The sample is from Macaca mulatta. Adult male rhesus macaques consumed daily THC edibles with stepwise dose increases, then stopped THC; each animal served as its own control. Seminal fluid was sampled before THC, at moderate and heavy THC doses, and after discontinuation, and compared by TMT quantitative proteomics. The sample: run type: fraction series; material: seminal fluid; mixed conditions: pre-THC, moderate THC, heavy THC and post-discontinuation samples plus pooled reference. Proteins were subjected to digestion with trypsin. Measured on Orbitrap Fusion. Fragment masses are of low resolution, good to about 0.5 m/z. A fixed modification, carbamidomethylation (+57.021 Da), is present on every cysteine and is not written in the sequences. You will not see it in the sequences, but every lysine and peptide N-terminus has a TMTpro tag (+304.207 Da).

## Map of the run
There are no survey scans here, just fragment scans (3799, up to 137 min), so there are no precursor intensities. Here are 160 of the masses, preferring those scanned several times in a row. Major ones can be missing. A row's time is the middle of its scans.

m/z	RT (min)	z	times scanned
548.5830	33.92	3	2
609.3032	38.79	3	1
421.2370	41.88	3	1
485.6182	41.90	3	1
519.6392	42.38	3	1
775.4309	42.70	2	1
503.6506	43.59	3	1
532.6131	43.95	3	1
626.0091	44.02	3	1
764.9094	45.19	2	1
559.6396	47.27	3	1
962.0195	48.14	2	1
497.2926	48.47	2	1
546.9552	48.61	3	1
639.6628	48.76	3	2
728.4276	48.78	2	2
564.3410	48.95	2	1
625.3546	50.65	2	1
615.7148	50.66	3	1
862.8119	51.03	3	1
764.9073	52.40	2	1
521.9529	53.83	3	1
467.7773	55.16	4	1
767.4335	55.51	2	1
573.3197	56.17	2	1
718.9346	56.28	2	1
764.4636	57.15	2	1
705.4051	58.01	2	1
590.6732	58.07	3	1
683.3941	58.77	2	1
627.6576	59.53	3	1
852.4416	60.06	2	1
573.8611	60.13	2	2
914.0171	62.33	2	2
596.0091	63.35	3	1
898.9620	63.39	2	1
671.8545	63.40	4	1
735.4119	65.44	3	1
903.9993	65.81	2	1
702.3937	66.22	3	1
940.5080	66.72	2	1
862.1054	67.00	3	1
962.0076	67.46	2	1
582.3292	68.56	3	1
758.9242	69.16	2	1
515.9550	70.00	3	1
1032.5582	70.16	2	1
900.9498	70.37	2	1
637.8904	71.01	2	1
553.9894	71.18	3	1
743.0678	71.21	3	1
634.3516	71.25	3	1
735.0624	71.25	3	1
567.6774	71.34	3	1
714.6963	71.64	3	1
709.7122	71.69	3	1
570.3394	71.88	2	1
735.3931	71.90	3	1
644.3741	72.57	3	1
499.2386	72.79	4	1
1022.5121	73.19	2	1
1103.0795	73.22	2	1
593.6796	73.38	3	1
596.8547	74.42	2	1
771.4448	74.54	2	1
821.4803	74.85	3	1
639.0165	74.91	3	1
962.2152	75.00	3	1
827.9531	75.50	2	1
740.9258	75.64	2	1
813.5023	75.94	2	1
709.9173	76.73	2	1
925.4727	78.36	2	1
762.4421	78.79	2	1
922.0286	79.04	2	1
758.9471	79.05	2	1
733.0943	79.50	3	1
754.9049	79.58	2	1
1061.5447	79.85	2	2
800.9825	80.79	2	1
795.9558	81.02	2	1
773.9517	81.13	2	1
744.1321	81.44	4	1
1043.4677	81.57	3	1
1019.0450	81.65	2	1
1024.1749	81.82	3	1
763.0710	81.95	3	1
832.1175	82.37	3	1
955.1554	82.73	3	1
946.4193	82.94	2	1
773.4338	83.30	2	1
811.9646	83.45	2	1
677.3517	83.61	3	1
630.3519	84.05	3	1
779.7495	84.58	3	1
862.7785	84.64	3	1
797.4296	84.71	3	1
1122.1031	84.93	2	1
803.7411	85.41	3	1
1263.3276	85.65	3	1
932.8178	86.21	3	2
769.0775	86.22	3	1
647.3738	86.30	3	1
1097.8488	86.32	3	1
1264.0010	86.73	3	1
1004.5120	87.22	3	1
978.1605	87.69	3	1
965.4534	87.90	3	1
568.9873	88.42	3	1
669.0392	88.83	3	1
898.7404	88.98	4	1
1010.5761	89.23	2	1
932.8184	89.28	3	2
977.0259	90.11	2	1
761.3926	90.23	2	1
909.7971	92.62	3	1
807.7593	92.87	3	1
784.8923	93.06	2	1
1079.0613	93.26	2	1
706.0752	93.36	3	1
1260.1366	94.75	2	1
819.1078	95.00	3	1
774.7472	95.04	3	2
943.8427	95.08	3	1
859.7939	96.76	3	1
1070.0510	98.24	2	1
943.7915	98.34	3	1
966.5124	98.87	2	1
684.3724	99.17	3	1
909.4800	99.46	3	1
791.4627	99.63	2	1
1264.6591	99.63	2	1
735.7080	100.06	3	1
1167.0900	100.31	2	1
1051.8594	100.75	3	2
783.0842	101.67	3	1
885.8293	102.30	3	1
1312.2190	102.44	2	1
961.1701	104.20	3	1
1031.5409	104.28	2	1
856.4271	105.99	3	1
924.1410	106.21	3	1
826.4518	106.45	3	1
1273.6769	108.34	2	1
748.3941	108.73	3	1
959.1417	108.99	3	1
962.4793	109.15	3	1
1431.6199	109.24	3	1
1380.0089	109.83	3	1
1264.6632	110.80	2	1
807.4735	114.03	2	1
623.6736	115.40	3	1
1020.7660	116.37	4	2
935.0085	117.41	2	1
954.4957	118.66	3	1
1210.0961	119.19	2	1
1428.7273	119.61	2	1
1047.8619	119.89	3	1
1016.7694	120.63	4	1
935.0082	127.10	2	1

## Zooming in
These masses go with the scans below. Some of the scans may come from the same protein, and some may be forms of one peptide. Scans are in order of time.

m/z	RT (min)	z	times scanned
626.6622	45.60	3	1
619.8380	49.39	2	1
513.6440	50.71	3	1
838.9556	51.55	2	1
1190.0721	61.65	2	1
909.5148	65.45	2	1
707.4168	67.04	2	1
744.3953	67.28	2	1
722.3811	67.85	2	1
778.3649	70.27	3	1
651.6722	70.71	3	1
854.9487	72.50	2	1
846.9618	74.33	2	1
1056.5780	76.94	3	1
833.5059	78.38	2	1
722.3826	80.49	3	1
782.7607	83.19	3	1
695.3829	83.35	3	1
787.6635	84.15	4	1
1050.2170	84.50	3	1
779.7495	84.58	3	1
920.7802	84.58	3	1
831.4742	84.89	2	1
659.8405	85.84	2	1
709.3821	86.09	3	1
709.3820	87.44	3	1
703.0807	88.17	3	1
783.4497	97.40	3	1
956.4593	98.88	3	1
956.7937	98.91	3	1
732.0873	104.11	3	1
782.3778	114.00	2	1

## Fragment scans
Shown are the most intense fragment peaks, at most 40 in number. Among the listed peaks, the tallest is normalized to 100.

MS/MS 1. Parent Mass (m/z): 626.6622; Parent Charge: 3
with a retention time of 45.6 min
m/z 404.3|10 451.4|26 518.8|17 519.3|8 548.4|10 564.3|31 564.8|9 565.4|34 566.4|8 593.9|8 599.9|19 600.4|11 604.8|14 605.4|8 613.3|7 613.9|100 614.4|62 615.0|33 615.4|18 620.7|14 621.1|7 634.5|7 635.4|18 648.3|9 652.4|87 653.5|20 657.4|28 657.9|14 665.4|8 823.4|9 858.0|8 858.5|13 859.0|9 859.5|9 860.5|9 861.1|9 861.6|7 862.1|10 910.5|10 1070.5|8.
Hits: {"VTCTGSCGVSNK": "99%"}
From: Arrestin domain-containing protein 1 (ARRDC1, H9ZFD9)
Assignments:
404.3 b(1)
451.4 y(1)
519.3 y(7)-H2O^2
564.3 b(8)^2
565.4 y(2)
566.4 y(2) iso1
604.8 b(9)-H2O^2
613.9 b(9)^2
620.7 precursor-H2O^3
634.5 y(3)-H2O
635.4 y(3)-NH3
652.4 y(3)
653.5 y(3) iso1
657.4 b(10)^2
665.4 b(3)
823.4 b(5)
910.5 b(6)
1070.5 b(7)

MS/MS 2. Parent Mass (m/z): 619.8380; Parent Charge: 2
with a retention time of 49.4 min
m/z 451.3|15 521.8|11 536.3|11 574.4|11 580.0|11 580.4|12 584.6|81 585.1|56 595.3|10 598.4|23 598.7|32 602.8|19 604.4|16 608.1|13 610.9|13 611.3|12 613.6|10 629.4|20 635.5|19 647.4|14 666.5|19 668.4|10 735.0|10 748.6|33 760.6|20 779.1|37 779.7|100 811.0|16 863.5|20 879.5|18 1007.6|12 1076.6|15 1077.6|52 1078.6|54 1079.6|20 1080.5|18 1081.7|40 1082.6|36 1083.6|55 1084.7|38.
Hits: {"ACVIMQGR": "90%"}
From: Purine nucleoside phosphorylase (PNP, H9EX88)
Assignments:
536.3 b(2)
604.4 y(5)
610.9 precursor-H2O^2
635.5 b(3)
748.6 b(4)
863.5 y(7)
879.5 b(5)
1007.6 b(6)

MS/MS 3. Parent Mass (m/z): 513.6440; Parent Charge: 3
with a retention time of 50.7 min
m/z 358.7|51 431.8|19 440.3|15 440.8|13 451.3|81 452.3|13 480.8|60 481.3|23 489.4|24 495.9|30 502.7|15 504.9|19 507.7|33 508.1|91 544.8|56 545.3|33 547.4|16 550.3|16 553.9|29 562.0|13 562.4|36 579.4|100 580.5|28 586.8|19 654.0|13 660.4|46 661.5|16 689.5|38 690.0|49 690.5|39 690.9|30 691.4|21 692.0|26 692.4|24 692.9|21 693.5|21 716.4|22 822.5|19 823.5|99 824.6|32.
Hits: {"ELIYHQK": "95%"}
From: Signal regulatory protein alpha (SIRPA, A0A5F7ZDV7)
Assignments:
358.7 y(3)^2
440.3 y(4)^2
451.3 y(1)
452.3 y(1) iso1
480.8 b(5)^2
507.7 precursor-H2O^3
544.8 b(6)^2
547.4 b(2)
579.4 y(2)
580.5 y(2) iso1
660.4 b(3)
661.5 b(3) iso1
716.4 y(3)
823.5 b(4)
824.6 b(4) iso1

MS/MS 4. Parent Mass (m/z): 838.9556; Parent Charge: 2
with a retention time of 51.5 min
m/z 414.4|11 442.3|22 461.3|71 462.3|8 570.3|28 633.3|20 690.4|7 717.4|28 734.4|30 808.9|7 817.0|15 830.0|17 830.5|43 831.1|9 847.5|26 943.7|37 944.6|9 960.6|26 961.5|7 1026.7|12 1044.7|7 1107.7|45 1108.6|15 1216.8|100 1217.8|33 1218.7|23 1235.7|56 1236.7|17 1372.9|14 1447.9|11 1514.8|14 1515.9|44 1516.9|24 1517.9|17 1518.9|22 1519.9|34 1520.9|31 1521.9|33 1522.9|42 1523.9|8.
Hits: {"HQFLLTGDTQGR": "99%"}
From: Alpha-1-B glycoprotein (A1BG, F7FJQ0)
Assignments:
414.4 a(1)
442.3 b(1)
461.3 y(4)
462.3 y(4) iso1
570.3 b(2)
633.3 y(6)
717.4 b(3)
734.4 y(7)
830.0 precursor-H2O^2
847.5 y(8)
943.7 b(5)
944.6 b(5) iso1
960.6 y(9)
961.5 y(9) iso1
1026.7 b(6)-H2O
1044.7 b(6)
1107.7 y(10)
1108.6 y(10) iso1
1216.8 b(8)
1217.8 b(8) iso1
1235.7 y(11)
1236.7 y(11) iso1

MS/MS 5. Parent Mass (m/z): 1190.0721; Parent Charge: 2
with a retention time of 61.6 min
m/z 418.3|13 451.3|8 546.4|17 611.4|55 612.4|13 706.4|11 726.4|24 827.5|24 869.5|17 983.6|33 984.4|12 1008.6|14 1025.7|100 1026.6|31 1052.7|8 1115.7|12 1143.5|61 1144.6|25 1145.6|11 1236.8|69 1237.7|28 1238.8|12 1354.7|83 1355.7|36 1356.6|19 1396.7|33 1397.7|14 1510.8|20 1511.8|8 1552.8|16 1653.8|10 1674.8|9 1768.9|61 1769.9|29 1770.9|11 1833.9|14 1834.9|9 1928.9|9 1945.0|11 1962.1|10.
Hits: {"LQCYNCPNPTTDCK": "99%"}
From: CD59 glycoprotein (C14H11orf91, A0A5F8AJX4)
Assignments:
418.3 b(1)
451.3 y(1)
546.4 b(2)
611.4 y(2)
612.4 y(2) iso1
706.4 b(3)
726.4 y(3)
827.5 y(4)
869.5 b(4)
983.6 b(5)
984.4 b(5) iso1
1008.6 y(6)-NH3
1025.7 y(6)
1026.6 y(6) iso1
1115.7 a(6)
1143.5 b(6)
1144.6 b(6) iso1
1236.8 y(8)
1237.7 y(8) iso1
1354.7 b(8)
1355.7 b(8) iso1
1396.7 y(9)
1397.7 y(9) iso1
1510.8 y(10)
1511.8 y(10) iso1
1552.8 b(10)
1653.8 b(11)
1768.9 b(12)
1769.9 b(12) iso1
1833.9 y(12)
1834.9 y(12) iso1
1928.9 b(13)
1962.1 y(13)

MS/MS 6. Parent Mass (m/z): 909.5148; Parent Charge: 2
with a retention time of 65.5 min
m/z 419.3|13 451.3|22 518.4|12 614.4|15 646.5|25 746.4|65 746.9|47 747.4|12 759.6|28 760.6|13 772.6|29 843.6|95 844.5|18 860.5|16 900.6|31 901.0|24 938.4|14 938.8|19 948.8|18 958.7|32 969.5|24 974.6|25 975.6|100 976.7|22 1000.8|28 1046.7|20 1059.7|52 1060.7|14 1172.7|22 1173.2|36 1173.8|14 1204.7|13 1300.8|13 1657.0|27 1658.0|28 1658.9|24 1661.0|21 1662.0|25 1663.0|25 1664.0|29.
Hits: {"NVQLTDAGTYK": "99%"}
From: Ig-like domain-containing protein (VTCN1, F7B761)
Assignments:
419.3 b(1)
451.3 y(1)
518.4 b(2)
614.4 y(2)
646.5 b(3)
759.6 b(4)
760.6 b(4) iso1
772.6 y(4)
843.6 y(5)
844.5 y(5) iso1
860.5 b(5)
900.6 precursor-H2O^2
958.7 y(6)
975.6 b(6)
976.7 b(6) iso1
1046.7 b(7)
1059.7 y(7)
1060.7 y(7) iso1
1172.7 y(8)
1204.7 b(9)
1300.8 y(9)

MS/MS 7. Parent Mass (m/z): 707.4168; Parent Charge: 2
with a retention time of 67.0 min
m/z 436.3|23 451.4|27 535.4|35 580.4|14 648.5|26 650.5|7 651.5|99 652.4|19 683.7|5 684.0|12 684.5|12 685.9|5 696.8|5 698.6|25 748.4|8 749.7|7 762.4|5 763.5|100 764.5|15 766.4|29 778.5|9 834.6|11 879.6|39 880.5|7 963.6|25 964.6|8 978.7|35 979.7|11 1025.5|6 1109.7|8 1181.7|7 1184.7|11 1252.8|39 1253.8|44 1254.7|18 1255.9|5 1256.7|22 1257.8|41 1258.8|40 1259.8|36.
Hits: {"MVLDAEK": "99%"}
From: Heat shock 70 kDa protein 1-like (HSPA1L, F7CZ86)
Assignments:
436.3 b(1)
451.4 y(1)
535.4 b(2)
580.4 y(2)
648.5 b(3)
651.5 y(3)
652.4 y(3) iso1
698.6 precursor-H2O^2
748.4 y(4)-H2O
763.5 b(4)
764.5 b(4) iso1
766.4 y(4)
834.6 b(5)
879.6 y(5)
880.5 y(5) iso1
963.6 b(6)
964.6 b(6) iso1
978.7 y(6)
979.7 y(6) iso1

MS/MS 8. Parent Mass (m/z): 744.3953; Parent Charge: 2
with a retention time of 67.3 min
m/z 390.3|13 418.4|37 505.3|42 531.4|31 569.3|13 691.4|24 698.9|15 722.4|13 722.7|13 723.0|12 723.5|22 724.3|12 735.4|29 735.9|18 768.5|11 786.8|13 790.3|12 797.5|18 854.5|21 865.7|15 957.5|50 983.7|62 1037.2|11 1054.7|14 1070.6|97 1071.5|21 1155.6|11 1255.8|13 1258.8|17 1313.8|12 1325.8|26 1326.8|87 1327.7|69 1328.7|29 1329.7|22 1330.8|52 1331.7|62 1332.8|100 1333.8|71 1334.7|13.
Hits: {"LLCYEATASR": "99%"}
From: LY6/PLAUR domain containing 4 (LYPD4, F6YWP4)
Assignments:
390.3 a(1)
418.4 b(1)
505.3 y(5)
531.4 b(2)
691.4 b(3)
735.4 precursor-H2O^2
797.5 y(7)
854.5 b(4)
957.5 y(8)
983.7 b(5)
1054.7 b(6)
1070.6 y(9)
1071.5 y(9) iso1
1155.6 b(7)
1313.8 b(9)

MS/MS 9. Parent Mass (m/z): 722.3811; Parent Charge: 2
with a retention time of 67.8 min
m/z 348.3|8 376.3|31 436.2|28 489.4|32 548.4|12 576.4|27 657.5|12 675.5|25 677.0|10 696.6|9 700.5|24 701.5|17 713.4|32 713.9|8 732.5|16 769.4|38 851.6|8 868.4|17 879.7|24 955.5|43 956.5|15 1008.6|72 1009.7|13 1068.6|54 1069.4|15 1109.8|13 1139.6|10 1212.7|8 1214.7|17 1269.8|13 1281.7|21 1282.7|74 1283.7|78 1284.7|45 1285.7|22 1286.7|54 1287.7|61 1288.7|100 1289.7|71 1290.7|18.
Hits: {"ALSVGFETCR": "99%"}
From: CD44 antigen (CD44, F6ZDZ8)
Assignments:
348.3 a(1)
376.3 b(1)
436.2 y(3)
489.4 b(2)
548.4 a(3)
576.4 b(3)
657.5 b(4)-H2O
675.5 b(4)
713.4 precursor-H2O^2
732.5 b(5)
769.4 y(6)
851.6 a(6)
868.4 y(7)
879.7 b(6)
955.5 y(8)
956.5 y(8) iso1
1008.6 b(7)
1009.7 b(7) iso1
1068.6 y(9)
1069.4 y(9) iso1
1109.8 b(8)
1269.8 b(9)

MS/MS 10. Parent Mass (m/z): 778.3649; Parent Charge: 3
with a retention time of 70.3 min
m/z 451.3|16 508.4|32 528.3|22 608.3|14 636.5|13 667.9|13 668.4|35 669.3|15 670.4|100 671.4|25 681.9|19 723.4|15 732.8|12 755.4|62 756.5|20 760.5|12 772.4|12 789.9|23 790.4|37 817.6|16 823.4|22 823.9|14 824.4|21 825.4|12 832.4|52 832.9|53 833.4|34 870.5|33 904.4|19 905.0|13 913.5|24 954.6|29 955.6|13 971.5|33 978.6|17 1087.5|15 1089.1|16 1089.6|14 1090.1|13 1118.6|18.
Hits: {"SYDFHTCFTDSCGK": "99%"}
From: Serpin B6 (LOC702046, A0A5F7Z7I9)
Assignments:
451.3 y(1)
508.4 y(2)
528.3 b(6)^2
608.3 b(7)^2
668.4 y(3)
669.3 y(3) iso1
670.4 b(3)
671.4 b(3) iso1
723.4 b(9)-H2O^2
755.4 y(4)
756.5 y(4) iso1
772.4 precursor-H2O^3
789.9 b(10)^2
817.6 b(4)
832.4 y(11)^2
870.5 y(5)
904.4 b(12)-H2O^2
913.5 b(12)^2
954.6 b(5)
955.6 b(5) iso1
971.5 y(6)
1118.6 y(7)

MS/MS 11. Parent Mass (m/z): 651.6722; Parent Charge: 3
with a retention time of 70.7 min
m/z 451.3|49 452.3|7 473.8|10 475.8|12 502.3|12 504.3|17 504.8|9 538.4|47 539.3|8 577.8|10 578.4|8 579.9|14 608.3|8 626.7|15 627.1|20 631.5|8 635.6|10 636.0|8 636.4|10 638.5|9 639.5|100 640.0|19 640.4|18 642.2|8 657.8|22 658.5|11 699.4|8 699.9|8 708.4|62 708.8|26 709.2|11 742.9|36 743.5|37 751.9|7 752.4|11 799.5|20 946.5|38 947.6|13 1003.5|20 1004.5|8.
Hits: {"GGGCYFGPDVTSK": "99%"}
From: Serine/threonine-protein phosphatase with EF-hands (PPEF1, F7C4V6)
Assignments:
451.3 y(1)
452.3 y(1) iso1
473.8 b(6)^2
475.8 y(6)^2
502.3 b(7)^2
504.3 y(7)^2
538.4 y(2)
539.3 y(2) iso1
577.8 y(8)^2
636.4 b(4)
639.5 y(3)
657.8 b(10)^2
699.4 b(11)-H2O^2
708.4 b(11)^2
742.9 b(12)-H2O^2
751.9 b(12)^2
799.5 b(5)
946.5 b(6)
947.6 b(6) iso1
1003.5 b(7)
1004.5 b(7) iso1

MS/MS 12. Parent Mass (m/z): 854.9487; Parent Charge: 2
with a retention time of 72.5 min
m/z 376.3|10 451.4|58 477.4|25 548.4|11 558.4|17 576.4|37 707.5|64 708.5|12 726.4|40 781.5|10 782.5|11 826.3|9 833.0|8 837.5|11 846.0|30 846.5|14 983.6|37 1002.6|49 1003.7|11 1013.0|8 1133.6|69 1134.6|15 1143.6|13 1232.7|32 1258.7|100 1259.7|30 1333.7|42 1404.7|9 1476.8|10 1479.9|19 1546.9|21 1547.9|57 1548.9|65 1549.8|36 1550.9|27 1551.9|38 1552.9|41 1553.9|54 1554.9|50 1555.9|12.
Hits: {"ATVMFECDK": "99%"}
From: Membrane cofactor protein (EGK_01705, G7MEP5)
Assignments:
376.3 b(1)
451.4 y(1)
477.4 b(2)
548.4 a(3) or y(2)-H2O
558.4 b(3)-H2O
576.4 b(3)
707.5 b(4)
726.4 y(3)
837.5 y(4)-H2O
846.0 precursor-H2O^2
983.6 b(6)
1002.6 y(5)
1003.7 y(5) iso1
1133.6 y(6)
1134.6 y(6) iso1
1143.6 b(7)
1232.7 y(7)
1258.7 b(8)
1259.7 b(8) iso1
1333.7 y(8)

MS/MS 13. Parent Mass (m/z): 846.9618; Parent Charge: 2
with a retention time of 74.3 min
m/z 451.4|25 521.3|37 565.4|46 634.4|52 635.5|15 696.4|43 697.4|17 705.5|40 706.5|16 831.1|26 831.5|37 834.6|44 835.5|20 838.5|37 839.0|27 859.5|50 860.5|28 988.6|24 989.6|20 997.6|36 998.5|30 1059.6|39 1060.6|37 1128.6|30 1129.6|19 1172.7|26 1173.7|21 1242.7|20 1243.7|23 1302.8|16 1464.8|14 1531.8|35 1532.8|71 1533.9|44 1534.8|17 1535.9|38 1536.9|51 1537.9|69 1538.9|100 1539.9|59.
Hits: {"SEIAEYMNK": "99%"}
From: Alpha-amylase (AMY2B, H9EX43)
Assignments:
451.4 y(1)
521.3 b(2)
565.4 y(2)
634.4 b(3)
635.5 b(3) iso1
696.4 y(3)
697.4 y(3) iso1
705.5 b(4)
706.5 b(4) iso1
834.6 b(5)
835.5 b(5) iso1
859.5 y(4)
860.5 y(4) iso1
988.6 y(5)
997.6 b(6)
1059.6 y(6)
1128.6 b(7)
1129.6 b(7) iso1
1172.7 y(7)
1173.7 y(7) iso1
1242.7 b(8)

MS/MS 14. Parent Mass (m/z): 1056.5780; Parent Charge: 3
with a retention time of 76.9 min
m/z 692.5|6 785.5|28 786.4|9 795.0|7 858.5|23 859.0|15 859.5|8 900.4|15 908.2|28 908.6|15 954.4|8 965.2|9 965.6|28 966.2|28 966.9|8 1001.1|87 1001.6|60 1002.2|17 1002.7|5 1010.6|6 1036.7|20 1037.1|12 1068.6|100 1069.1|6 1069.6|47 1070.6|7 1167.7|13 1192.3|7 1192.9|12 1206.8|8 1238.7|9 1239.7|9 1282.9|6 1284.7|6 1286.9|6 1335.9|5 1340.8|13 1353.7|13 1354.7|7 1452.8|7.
Hits: unidentified

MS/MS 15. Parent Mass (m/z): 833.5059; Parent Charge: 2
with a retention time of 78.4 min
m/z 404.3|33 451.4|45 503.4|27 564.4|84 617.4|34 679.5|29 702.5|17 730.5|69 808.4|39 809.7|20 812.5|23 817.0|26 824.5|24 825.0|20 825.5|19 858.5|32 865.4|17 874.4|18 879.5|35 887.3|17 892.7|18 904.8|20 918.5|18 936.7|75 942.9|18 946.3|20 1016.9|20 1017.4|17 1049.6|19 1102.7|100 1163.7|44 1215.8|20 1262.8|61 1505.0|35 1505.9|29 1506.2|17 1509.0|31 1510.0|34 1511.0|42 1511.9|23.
Hits: {"VVNIGAEDLK": "99%"}
From: Lymphocyte cytosolic protein 1 (LCP1, F7HQU5)
Assignments:
404.3 b(1)
451.4 y(1)
503.4 b(2)
564.4 y(2)
617.4 b(3)
679.5 y(3)
702.5 a(4)
730.5 b(4)
808.4 y(4)
824.5 precursor-H2O^2
858.5 b(6)
879.5 y(5)
918.5 y(6)-H2O
936.7 y(6)
1049.6 y(7)
1102.7 b(8)
1163.7 y(8)
1215.8 b(9)
1262.8 y(9)

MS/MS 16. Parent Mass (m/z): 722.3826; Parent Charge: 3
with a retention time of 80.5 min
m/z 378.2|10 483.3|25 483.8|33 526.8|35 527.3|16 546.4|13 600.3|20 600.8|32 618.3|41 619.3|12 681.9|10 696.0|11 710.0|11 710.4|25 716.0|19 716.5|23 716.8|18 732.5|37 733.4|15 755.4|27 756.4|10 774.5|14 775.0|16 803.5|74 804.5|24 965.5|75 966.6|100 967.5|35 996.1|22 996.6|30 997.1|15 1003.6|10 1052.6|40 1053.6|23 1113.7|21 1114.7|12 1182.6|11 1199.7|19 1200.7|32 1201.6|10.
Hits: {"IQADAYFSPIHSQLDR": "99%"}
From: Adenylosuccinate lyase (ADSL, H9Z5Q5)
Assignments:
378.2 y(6)^2
483.8 y(8)^2
526.8 y(9)^2
546.4 b(2)
600.3 y(10)^2 or y(5)-H2O
618.3 y(5)
619.3 y(5) iso1
681.9 y(11)^2
716.5 precursor-H2O^3
732.5 b(4)
733.4 b(4) iso1
755.4 y(6)
756.4 y(6) iso1
774.5 b(11)^2
803.5 b(5)
804.5 b(5) iso1
965.5 y(8)
966.6 b(6)
967.5 b(6) iso1
996.1 b(15)^2
1052.6 y(9)
1053.6 y(9) iso1
1113.7 b(7)
1114.7 b(7) iso1
1182.6 b(8)-H2O or y(10)-NH3
1199.7 y(10)
1200.7 b(8)
1201.6 b(8) iso1

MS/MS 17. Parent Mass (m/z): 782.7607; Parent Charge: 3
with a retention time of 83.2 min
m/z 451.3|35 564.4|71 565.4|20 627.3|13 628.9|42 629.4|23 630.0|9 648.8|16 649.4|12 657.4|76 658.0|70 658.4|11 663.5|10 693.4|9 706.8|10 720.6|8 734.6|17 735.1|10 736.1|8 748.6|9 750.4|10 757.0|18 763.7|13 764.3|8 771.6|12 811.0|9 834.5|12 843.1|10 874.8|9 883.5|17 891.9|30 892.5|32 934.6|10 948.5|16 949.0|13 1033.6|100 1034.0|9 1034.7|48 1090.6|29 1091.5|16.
Hits: {"DVNDWVGPPNNNGVIK": "99%"}
From: Alpha-amylase (AMY2B, H9EX43)
Assignments:
451.3 y(1)
564.4 y(2)
565.4 y(2) iso1
628.9 y(9)^2
657.4 y(10)^2
663.5 y(3)
720.6 y(4)
757.0 b(11)^2
834.5 y(5)
891.9 b(14)^2
934.6 b(5)
949.0 b(15)^2
1033.6 b(6)
1090.6 b(7)
1091.5 b(7) iso1

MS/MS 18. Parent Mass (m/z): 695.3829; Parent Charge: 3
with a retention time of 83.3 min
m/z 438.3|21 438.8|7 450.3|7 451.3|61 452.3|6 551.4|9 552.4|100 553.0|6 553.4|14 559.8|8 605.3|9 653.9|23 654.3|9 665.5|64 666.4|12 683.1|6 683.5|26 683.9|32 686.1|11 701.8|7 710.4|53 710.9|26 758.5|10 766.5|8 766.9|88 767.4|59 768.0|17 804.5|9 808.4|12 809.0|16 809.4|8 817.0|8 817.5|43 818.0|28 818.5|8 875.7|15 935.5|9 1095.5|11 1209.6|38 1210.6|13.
Hits: {"ELEQMCNPIITK": "99%"}
From: Heat shock 70 kDa protein 1-like (HSPA1L, F7CZ86)
Assignments:
438.3 y(5)^2
451.3 y(1)
452.3 y(1) iso1
552.4 y(2)
605.3 b(7)^2
653.9 b(8)^2
665.5 y(3)
666.4 y(3) iso1
710.4 b(9)^2
766.9 b(10)^2
804.5 b(4)
808.4 b(11)-H2O^2
817.0 y(11)-H2O^2
817.5 b(11)^2
875.7 y(5)
935.5 b(5)
1095.5 b(6)
1209.6 b(7)
1210.6 b(7) iso1

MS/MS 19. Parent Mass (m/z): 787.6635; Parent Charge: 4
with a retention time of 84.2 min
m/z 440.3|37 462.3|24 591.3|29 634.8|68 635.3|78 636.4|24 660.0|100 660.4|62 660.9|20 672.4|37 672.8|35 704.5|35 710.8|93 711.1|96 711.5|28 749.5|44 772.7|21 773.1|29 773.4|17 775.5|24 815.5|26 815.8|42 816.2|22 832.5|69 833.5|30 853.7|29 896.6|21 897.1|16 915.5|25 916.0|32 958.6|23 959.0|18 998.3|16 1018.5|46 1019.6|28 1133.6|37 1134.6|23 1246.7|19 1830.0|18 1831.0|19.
Hits: {"YPALHKPENQDIDWGALEGETR": "99%"}
From: Lymphocyte cytosolic protein 1 (LCP1, F7HQU5)
Assignments:
440.3 a(1)
462.3 y(4)
591.3 y(5)
634.8 b(11)^3
660.0 b(6)^2
672.4 b(12)^3 or y(12)-H2O^2
704.5 y(6)
711.1 b(13)^3
749.5 b(4)
773.1 b(8)^2 or b(14)^3
775.5 y(7)
815.5 y(8)-NH3
815.8 b(16)^3
832.5 y(8)
833.5 y(8) iso1
896.6 b(18)^3
915.5 y(16)^2 or b(19)^3
958.6 b(20)^3
1018.5 y(9)
1019.6 y(9) iso1
1133.6 y(10)
1134.6 y(10) iso1
1246.7 y(11)
1830.0 y(16)
1831.0 y(16) iso1

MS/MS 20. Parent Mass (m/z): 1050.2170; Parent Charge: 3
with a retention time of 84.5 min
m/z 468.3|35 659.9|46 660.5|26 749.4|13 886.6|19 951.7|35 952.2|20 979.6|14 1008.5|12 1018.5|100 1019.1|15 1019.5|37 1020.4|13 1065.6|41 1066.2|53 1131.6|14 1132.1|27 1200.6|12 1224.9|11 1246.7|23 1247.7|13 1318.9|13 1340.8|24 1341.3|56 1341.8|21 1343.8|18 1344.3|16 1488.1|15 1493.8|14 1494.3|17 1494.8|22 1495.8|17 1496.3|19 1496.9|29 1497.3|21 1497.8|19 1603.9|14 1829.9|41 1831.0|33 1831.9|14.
Hits: {"YPALHKPENQDIDWGALEGETR via the M+1 peak": "85%"}
From: Lymphocyte cytosolic protein 1 (LCP1, F7HQU5)
Assignments:
468.3 b(1)
659.9 b(6)^2
886.6 b(5)
951.7 b(11)^2
1008.5 b(12)^2
1018.5 y(9)
1065.6 b(13)^2
1131.6 y(17)^2
1200.6 y(18)^2
1246.7 y(11)
1247.7 y(11) iso1
1318.9 b(6)
1340.8 y(21)^2
1343.8 b(18)^2
1603.9 y(14)
1829.9 y(16)
1831.0 y(16) iso1

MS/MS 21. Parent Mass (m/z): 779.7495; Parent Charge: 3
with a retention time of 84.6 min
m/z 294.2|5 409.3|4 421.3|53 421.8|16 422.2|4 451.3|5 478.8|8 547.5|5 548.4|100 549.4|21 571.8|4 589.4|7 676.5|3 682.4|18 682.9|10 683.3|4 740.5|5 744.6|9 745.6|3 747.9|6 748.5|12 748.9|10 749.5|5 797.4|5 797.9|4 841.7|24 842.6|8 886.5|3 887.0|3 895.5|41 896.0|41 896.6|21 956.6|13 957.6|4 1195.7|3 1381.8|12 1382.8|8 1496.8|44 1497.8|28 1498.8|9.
Hits: {"IVCESNSTWDPPVPK": "90%"}
From: Membrane cofactor protein (EGK_01705, G7MEP5)
Assignments:
421.3 y(5)^2
451.3 y(1)
478.8 y(6)^2
548.4 y(2)
549.4 y(2) iso1
571.8 y(7)^2
589.4 b(8)-H2O^2
682.4 b(9)-H2O^2
744.6 y(4)
745.6 y(4) iso1
748.9 b(10)^2
797.4 b(11)^2
841.7 y(5)
842.6 y(5) iso1
886.5 b(13)-H2O^2
895.5 b(13)^2
956.6 y(6)
957.6 y(6) iso1
1195.7 b(8)
1381.8 b(9)
1382.8 b(9) iso1
1496.8 b(10)
1497.8 b(10) iso1

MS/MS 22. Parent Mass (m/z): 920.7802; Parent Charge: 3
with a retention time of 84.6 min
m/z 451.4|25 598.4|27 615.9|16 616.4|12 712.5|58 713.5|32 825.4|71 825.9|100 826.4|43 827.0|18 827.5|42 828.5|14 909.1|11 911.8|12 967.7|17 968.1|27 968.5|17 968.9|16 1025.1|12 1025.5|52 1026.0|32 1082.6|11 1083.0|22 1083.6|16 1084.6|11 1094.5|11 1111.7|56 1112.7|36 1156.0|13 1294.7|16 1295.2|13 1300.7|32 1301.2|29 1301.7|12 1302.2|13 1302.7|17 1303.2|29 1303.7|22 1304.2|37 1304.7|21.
Hits: unknown

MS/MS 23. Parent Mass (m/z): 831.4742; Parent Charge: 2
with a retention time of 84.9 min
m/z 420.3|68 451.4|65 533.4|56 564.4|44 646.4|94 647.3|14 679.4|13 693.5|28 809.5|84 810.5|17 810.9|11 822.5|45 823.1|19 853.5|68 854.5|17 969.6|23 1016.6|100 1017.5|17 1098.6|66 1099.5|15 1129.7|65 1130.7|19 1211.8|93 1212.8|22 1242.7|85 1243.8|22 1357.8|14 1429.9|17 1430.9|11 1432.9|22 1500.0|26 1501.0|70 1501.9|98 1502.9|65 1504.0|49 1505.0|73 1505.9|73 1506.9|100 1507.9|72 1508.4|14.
Hits: {"DILYCELK": "99%"}
From: Membrane cofactor protein (EGK_01705, G7MEP5)
Assignments:
420.3 b(1)
451.4 y(1)
533.4 b(2)
564.4 y(2)
646.4 b(3)
647.3 b(3) iso1
693.5 y(3)
809.5 b(4)
810.5 b(4) iso1
822.5 precursor-H2O^2
853.5 y(4)
854.5 y(4) iso1
969.6 b(5)
1016.6 y(5)
1017.5 y(5) iso1
1098.6 b(6)
1099.5 b(6) iso1
1129.7 y(6)
1130.7 y(6) iso1
1211.8 b(7)
1212.8 b(7) iso1
1242.7 y(7)
1243.8 y(7) iso1

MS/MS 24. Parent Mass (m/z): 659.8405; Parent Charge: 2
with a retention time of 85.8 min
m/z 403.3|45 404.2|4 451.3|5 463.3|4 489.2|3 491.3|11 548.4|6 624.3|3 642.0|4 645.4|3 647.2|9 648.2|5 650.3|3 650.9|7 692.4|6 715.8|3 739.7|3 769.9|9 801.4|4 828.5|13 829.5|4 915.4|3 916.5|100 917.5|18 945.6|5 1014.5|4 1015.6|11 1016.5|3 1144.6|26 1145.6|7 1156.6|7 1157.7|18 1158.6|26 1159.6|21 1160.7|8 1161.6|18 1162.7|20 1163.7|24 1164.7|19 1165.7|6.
Hits: {"WYFDVER": "95%"}
From: Kunitz-type protease inhibitor 2 (SPINT2, H9EX54)
Assignments:
403.3 y(3)
404.2 y(3) iso1
463.3 a(1)
491.3 b(1)
650.9 precursor-H2O^2
801.4 b(3)
828.5 y(6)
829.5 y(6) iso1
916.5 b(4)
917.5 b(4) iso1
1015.6 b(5)
1016.5 b(5) iso1
1144.6 b(6)
1145.6 b(6) iso1

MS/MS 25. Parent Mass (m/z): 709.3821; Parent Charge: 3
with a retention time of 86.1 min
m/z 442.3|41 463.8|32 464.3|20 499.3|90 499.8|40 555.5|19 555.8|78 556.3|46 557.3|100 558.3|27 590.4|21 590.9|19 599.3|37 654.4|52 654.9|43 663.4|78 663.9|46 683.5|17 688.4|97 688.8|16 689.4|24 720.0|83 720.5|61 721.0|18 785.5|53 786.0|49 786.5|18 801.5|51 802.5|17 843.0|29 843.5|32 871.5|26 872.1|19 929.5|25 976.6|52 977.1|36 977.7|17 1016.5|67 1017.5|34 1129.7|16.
Hits: {"HLQQDALSQLMN[+0.9840]GPIR": "98%"}
From: Carboxypeptidase (SCPEP1, H9ZBZ0)
Assignments:
442.3 y(4) or b(1)
463.8 b(5)^2
499.3 b(6)^2
555.5 b(2)
555.8 b(7)^2
557.3 y(5)
558.3 y(5) iso1
590.4 b(8)-H2O^2
599.3 b(8)^2
663.4 b(9)^2
683.5 b(3)
688.4 y(6)
720.0 b(10)^2
785.5 b(11)^2
801.5 y(7)
802.5 y(7) iso1
843.0 b(12)^2 or y(15)^2
871.5 b(13)^2
929.5 y(8)
976.6 b(15)^2
1016.5 y(9)
1017.5 y(9) iso1
1129.7 y(10)

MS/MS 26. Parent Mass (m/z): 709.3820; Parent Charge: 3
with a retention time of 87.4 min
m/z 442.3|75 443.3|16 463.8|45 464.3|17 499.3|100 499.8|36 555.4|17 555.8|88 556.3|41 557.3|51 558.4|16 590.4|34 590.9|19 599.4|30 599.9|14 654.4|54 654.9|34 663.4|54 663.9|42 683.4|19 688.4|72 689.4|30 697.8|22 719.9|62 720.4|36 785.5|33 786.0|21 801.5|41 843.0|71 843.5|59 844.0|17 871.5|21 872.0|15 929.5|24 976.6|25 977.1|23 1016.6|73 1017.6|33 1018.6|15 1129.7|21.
The same precursor as scan 25. Recurring here: that scan's b(13)^2, b(15)^2, y(5), y(6), y(7), y(8), y(9) and y(10).
Hits: {"HLQQDALSQLMN[+0.9840]GPIR": "95%"}
From: Carboxypeptidase (SCPEP1, H9ZBZ0)
Assignments:
442.3 y(4) or b(1)
463.8 b(5)^2
499.3 b(6)^2
555.4 b(2)
555.8 b(7)^2
557.3 y(5)
558.4 y(5) iso1
599.4 b(8)^2
663.4 b(9)^2
683.4 b(3)
688.4 y(6)
689.4 y(6) iso1
719.9 b(10)^2
785.5 b(11)^2
801.5 y(7)
843.0 y(15)^2 or b(12)^2
871.5 b(13)^2
929.5 y(8)
976.6 b(15)^2
1016.6 y(9)
1017.6 y(9) iso1
1129.7 y(10)

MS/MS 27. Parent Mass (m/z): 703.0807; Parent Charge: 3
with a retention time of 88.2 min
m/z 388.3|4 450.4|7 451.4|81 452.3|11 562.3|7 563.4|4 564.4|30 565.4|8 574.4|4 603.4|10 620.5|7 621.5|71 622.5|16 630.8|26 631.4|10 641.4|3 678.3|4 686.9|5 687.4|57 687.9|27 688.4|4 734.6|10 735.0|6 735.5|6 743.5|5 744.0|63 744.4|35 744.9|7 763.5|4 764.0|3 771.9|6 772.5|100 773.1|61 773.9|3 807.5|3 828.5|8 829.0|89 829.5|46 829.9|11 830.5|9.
Hits: {"QEPGTNSEILLGLK": "90%"}
From: Glutathione peroxidase (EGK_14625, G7MRB5)
Assignments:
451.4 y(1)
452.3 y(1) iso1
562.3 b(2)
564.4 y(2)
574.4 b(8)^2
603.4 y(3)-H2O
621.5 y(3)
622.5 y(3) iso1
630.8 b(9)^2
641.4 b(3)-H2O
687.4 b(10)^2
734.6 y(4)
744.0 b(11)^2
772.5 b(12)^2
829.0 b(13)^2

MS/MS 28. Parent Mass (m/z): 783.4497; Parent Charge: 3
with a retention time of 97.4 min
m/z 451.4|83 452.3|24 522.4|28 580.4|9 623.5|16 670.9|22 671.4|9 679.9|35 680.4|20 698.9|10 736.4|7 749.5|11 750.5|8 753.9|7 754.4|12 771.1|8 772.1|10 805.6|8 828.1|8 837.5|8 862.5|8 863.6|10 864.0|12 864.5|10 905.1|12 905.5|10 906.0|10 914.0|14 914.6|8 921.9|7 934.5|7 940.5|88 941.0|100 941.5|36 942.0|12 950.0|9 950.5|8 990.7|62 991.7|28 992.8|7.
Hits: {"FPAEIQPPLVEEATAK": "99%"}
From: Fibrous sheath CABYR binding protein (FSCB, F7H2E6)
Assignments:
451.4 y(1)
522.4 y(2)
623.5 y(3)
670.9 y(10)-H2O^2
679.9 y(10)^2
698.9 b(10)^2
749.5 b(4)
805.6 y(5)-H2O
828.1 b(12)^2
862.5 b(5)
863.6 b(13)^2
905.1 b(14)-H2O^2
914.0 b(14)^2
934.5 y(6)-H2O
990.7 b(6)
991.7 b(6) iso1

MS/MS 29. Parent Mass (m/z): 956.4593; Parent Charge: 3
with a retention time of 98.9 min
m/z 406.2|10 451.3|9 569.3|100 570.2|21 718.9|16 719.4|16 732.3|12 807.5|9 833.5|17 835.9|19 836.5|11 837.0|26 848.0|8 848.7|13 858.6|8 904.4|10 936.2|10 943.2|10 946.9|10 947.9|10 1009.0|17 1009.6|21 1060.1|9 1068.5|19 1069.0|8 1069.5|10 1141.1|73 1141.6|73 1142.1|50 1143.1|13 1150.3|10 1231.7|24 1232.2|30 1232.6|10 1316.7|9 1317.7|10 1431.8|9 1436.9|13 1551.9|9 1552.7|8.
Hits: {"NQVVLTMTNMDPVDTATYYCAR": "90%"}
From: Ig-like domain-containing protein (A0A0B4J1D2)
Assignments:
406.2 y(3)
569.3 y(4)
570.2 y(4) iso1
718.9 b(10)^2
732.3 y(5)
833.5 y(6)
858.6 b(5)
904.4 y(7)
1009.0 b(16)-H2O^2
1068.5 b(17)^2
1141.1 b(18)-H2O^2
1150.3 b(18)^2
1231.7 b(19)^2
1316.7 y(11)
1317.7 y(11) iso1
1431.8 y(12)
1436.9 b(10)
1551.9 b(11)
1552.7 b(11) iso1

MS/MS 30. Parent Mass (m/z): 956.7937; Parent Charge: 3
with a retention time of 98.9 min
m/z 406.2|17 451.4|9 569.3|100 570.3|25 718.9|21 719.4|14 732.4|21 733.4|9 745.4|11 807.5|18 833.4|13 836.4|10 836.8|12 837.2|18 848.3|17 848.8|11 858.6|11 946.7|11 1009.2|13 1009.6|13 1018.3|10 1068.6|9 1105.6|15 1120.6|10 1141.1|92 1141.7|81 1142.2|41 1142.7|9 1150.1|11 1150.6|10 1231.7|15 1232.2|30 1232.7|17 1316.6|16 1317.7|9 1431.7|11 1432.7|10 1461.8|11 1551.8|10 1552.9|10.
Hits: {"NQVVLTMTNMDPVDTATYYCAR via the M+1 peak": "90%"}
From: Ig-like domain-containing protein (A0A0B4J1D2)
Assignments:
406.2 y(3)
569.3 y(4)
570.3 y(4) iso1
718.9 b(10)^2
732.4 y(5)
733.4 y(5) iso1
745.4 b(4)
833.4 y(6)
858.6 b(5)
1009.2 b(16)-H2O^2
1018.3 b(16)^2
1068.6 b(17)^2
1120.6 y(9)
1141.1 b(18)-H2O^2
1150.1 b(18)^2
1231.7 b(19)^2
1316.6 y(11)
1317.7 y(11) iso1
1431.7 y(12)
1432.7 y(12) iso1
1551.8 b(11)
1552.9 b(11) iso1

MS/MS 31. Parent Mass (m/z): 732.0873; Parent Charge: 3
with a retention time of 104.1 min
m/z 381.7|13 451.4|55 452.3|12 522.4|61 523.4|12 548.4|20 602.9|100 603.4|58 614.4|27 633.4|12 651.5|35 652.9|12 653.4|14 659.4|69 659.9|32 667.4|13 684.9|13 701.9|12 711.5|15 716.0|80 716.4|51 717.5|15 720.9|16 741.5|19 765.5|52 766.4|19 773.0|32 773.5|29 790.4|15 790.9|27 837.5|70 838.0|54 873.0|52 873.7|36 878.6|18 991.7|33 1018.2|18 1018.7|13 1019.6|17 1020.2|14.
Hits: {"GSYVFWCLLLISK": "70%"}
From: General transcription factor IIIC subunit 4 (EGK_07255, G7NFH3), if the peptide is right
Assignments:
451.4 y(1)
452.3 y(1) iso1
602.9 b(7)^2
633.4 y(3)-H2O
651.5 y(3)
659.4 b(8)^2
711.5 b(4)
716.0 b(9)^2
873.7 y(11)^2

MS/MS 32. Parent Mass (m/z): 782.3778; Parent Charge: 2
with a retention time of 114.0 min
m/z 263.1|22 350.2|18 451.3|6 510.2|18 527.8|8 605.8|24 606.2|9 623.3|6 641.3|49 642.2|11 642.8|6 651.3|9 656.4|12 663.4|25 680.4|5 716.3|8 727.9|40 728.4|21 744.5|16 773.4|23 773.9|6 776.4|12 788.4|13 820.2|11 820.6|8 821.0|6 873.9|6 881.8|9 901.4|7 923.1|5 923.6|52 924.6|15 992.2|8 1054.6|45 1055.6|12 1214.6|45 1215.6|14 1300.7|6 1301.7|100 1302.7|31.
Hits: {"GETALFMCSPF": "99%"}
From: Beta-defensin (DEFB132, A0A5F7ZRE1)
Assignments:
263.1 y(2)
350.2 y(3)
510.2 y(4)
623.3 y(5)-H2O
641.3 y(5)
642.2 y(5) iso1
663.4 b(4)
773.4 precursor-H2O^2
776.4 b(5)
788.4 y(6)
901.4 y(7)
923.6 b(6)
924.6 b(6) iso1
1054.6 b(7)
1055.6 b(7) iso1
1214.6 b(8)
1215.6 b(8) iso1
1301.7 b(9)
1302.7 b(9) iso1

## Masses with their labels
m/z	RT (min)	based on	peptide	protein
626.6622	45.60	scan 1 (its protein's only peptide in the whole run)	VTCTGSCGVSNK	ARRDC1 (rests on one peptide)
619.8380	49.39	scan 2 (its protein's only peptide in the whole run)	ACVIMQGR	PNP (rests on one peptide)
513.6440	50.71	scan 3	ELIYHQK	SIRPA
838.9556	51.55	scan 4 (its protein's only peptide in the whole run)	HQFLLTGDTQGR	A1BG (rests on one peptide)
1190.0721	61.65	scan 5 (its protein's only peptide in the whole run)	LQCYNCPNPTTDCK	C14H11orf91 (rests on one peptide)
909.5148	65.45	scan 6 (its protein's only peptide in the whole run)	NVQLTDAGTYK	VTCN1 (rests on one peptide)
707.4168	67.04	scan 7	MVLDAEK	HSPA1L
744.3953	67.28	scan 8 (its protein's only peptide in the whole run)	LLCYEATASR	LYPD4 (rests on one peptide)
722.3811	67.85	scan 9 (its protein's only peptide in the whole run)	ALSVGFETCR	CD44 (rests on one peptide)
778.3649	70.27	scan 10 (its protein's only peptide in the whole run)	SYDFHTCFTDSCGK	Serpin B6 (A0A5F7Z7I9) (rests on one peptide)
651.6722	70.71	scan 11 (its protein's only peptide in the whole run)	GGGCYFGPDVTSK	PPEF1 (rests on one peptide)
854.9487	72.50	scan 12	ATVMFECDK	Membrane cofactor protein (G7MEP5)
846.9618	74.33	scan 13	SEIAEYMNK	AMY2B
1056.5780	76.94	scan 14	no label	-
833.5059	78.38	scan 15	VVNIGAEDLK	LCP1
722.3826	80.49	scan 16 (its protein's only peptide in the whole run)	IQADAYFSPIHSQLDR	ADSL (rests on one peptide)
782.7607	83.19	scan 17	DVNDWVGPPNNNGVIK	AMY2B
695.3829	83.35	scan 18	ELEQMCNPIITK	HSPA1L
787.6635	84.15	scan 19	YPALHKPENQDIDWGALEGETR	LCP1
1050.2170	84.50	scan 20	YPALHKPENQDIDWGALEGETR via the M+1 peak	LCP1
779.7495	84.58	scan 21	IVCESNSTWDPPVPK	Membrane cofactor protein (G7MEP5)
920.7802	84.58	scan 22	no label	-
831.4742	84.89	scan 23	DILYCELK	Membrane cofactor protein (G7MEP5)
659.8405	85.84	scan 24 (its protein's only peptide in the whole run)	WYFDVER	SPINT2 (rests on one peptide)
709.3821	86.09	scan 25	HLQQDALSQLMN[+0.9840]GPIR	SCPEP1
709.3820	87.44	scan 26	HLQQDALSQLMN[+0.9840]GPIR	SCPEP1
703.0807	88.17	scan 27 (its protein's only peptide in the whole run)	QEPGTNSEILLGLK	Glutathione peroxidase (G7MRB5) (rests on one peptide)
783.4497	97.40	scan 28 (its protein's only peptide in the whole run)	FPAEIQPPLVEEATAK	FSCB (rests on one peptide)
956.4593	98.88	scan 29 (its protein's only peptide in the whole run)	NQVVLTMTNMDPVDTATYYCAR	Ig-like domain-containing protein (A0A0B4J1D2) (rests on one peptide)
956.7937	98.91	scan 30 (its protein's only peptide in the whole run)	NQVVLTMTNMDPVDTATYYCAR via the M+1 peak	Ig-like domain-containing protein (A0A0B4J1D2) (rests on one peptide)
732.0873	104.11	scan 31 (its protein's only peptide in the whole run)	GSYVFWCLLLISK (uncertain)	General transcription factor IIIC subunit 4 (G7NFH3), if the peptide is right (rests on one peptide)
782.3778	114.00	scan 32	GETALFMCSPF	DEFB132

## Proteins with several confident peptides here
- Scans 7 and 18: 2 peptides of Heat shock 70 kDa protein 1-like (HSPA1L, F7CZ86). These scans cover residues 520-526 and 600-611 of its 641 residues.
- Scans 12, 21 and 23: 3 peptides of Membrane cofactor protein (EGK_01705, G7MEP5). These scans cover residues 137-144, 250-258 and 268-282 of its 399 residues.
- Scans 13 and 17: 2 peptides of Alpha-amylase (AMY2B, H9EX43). These scans cover residues 192-200 and 368-383 of its 511 residues.
- Scans 15, 19 and 20: 2 peptides of Lymphocyte cytosolic protein 1 (LCP1, F7HQU5). These scans cover residues 208-217 and 383-404 of its 636 residues.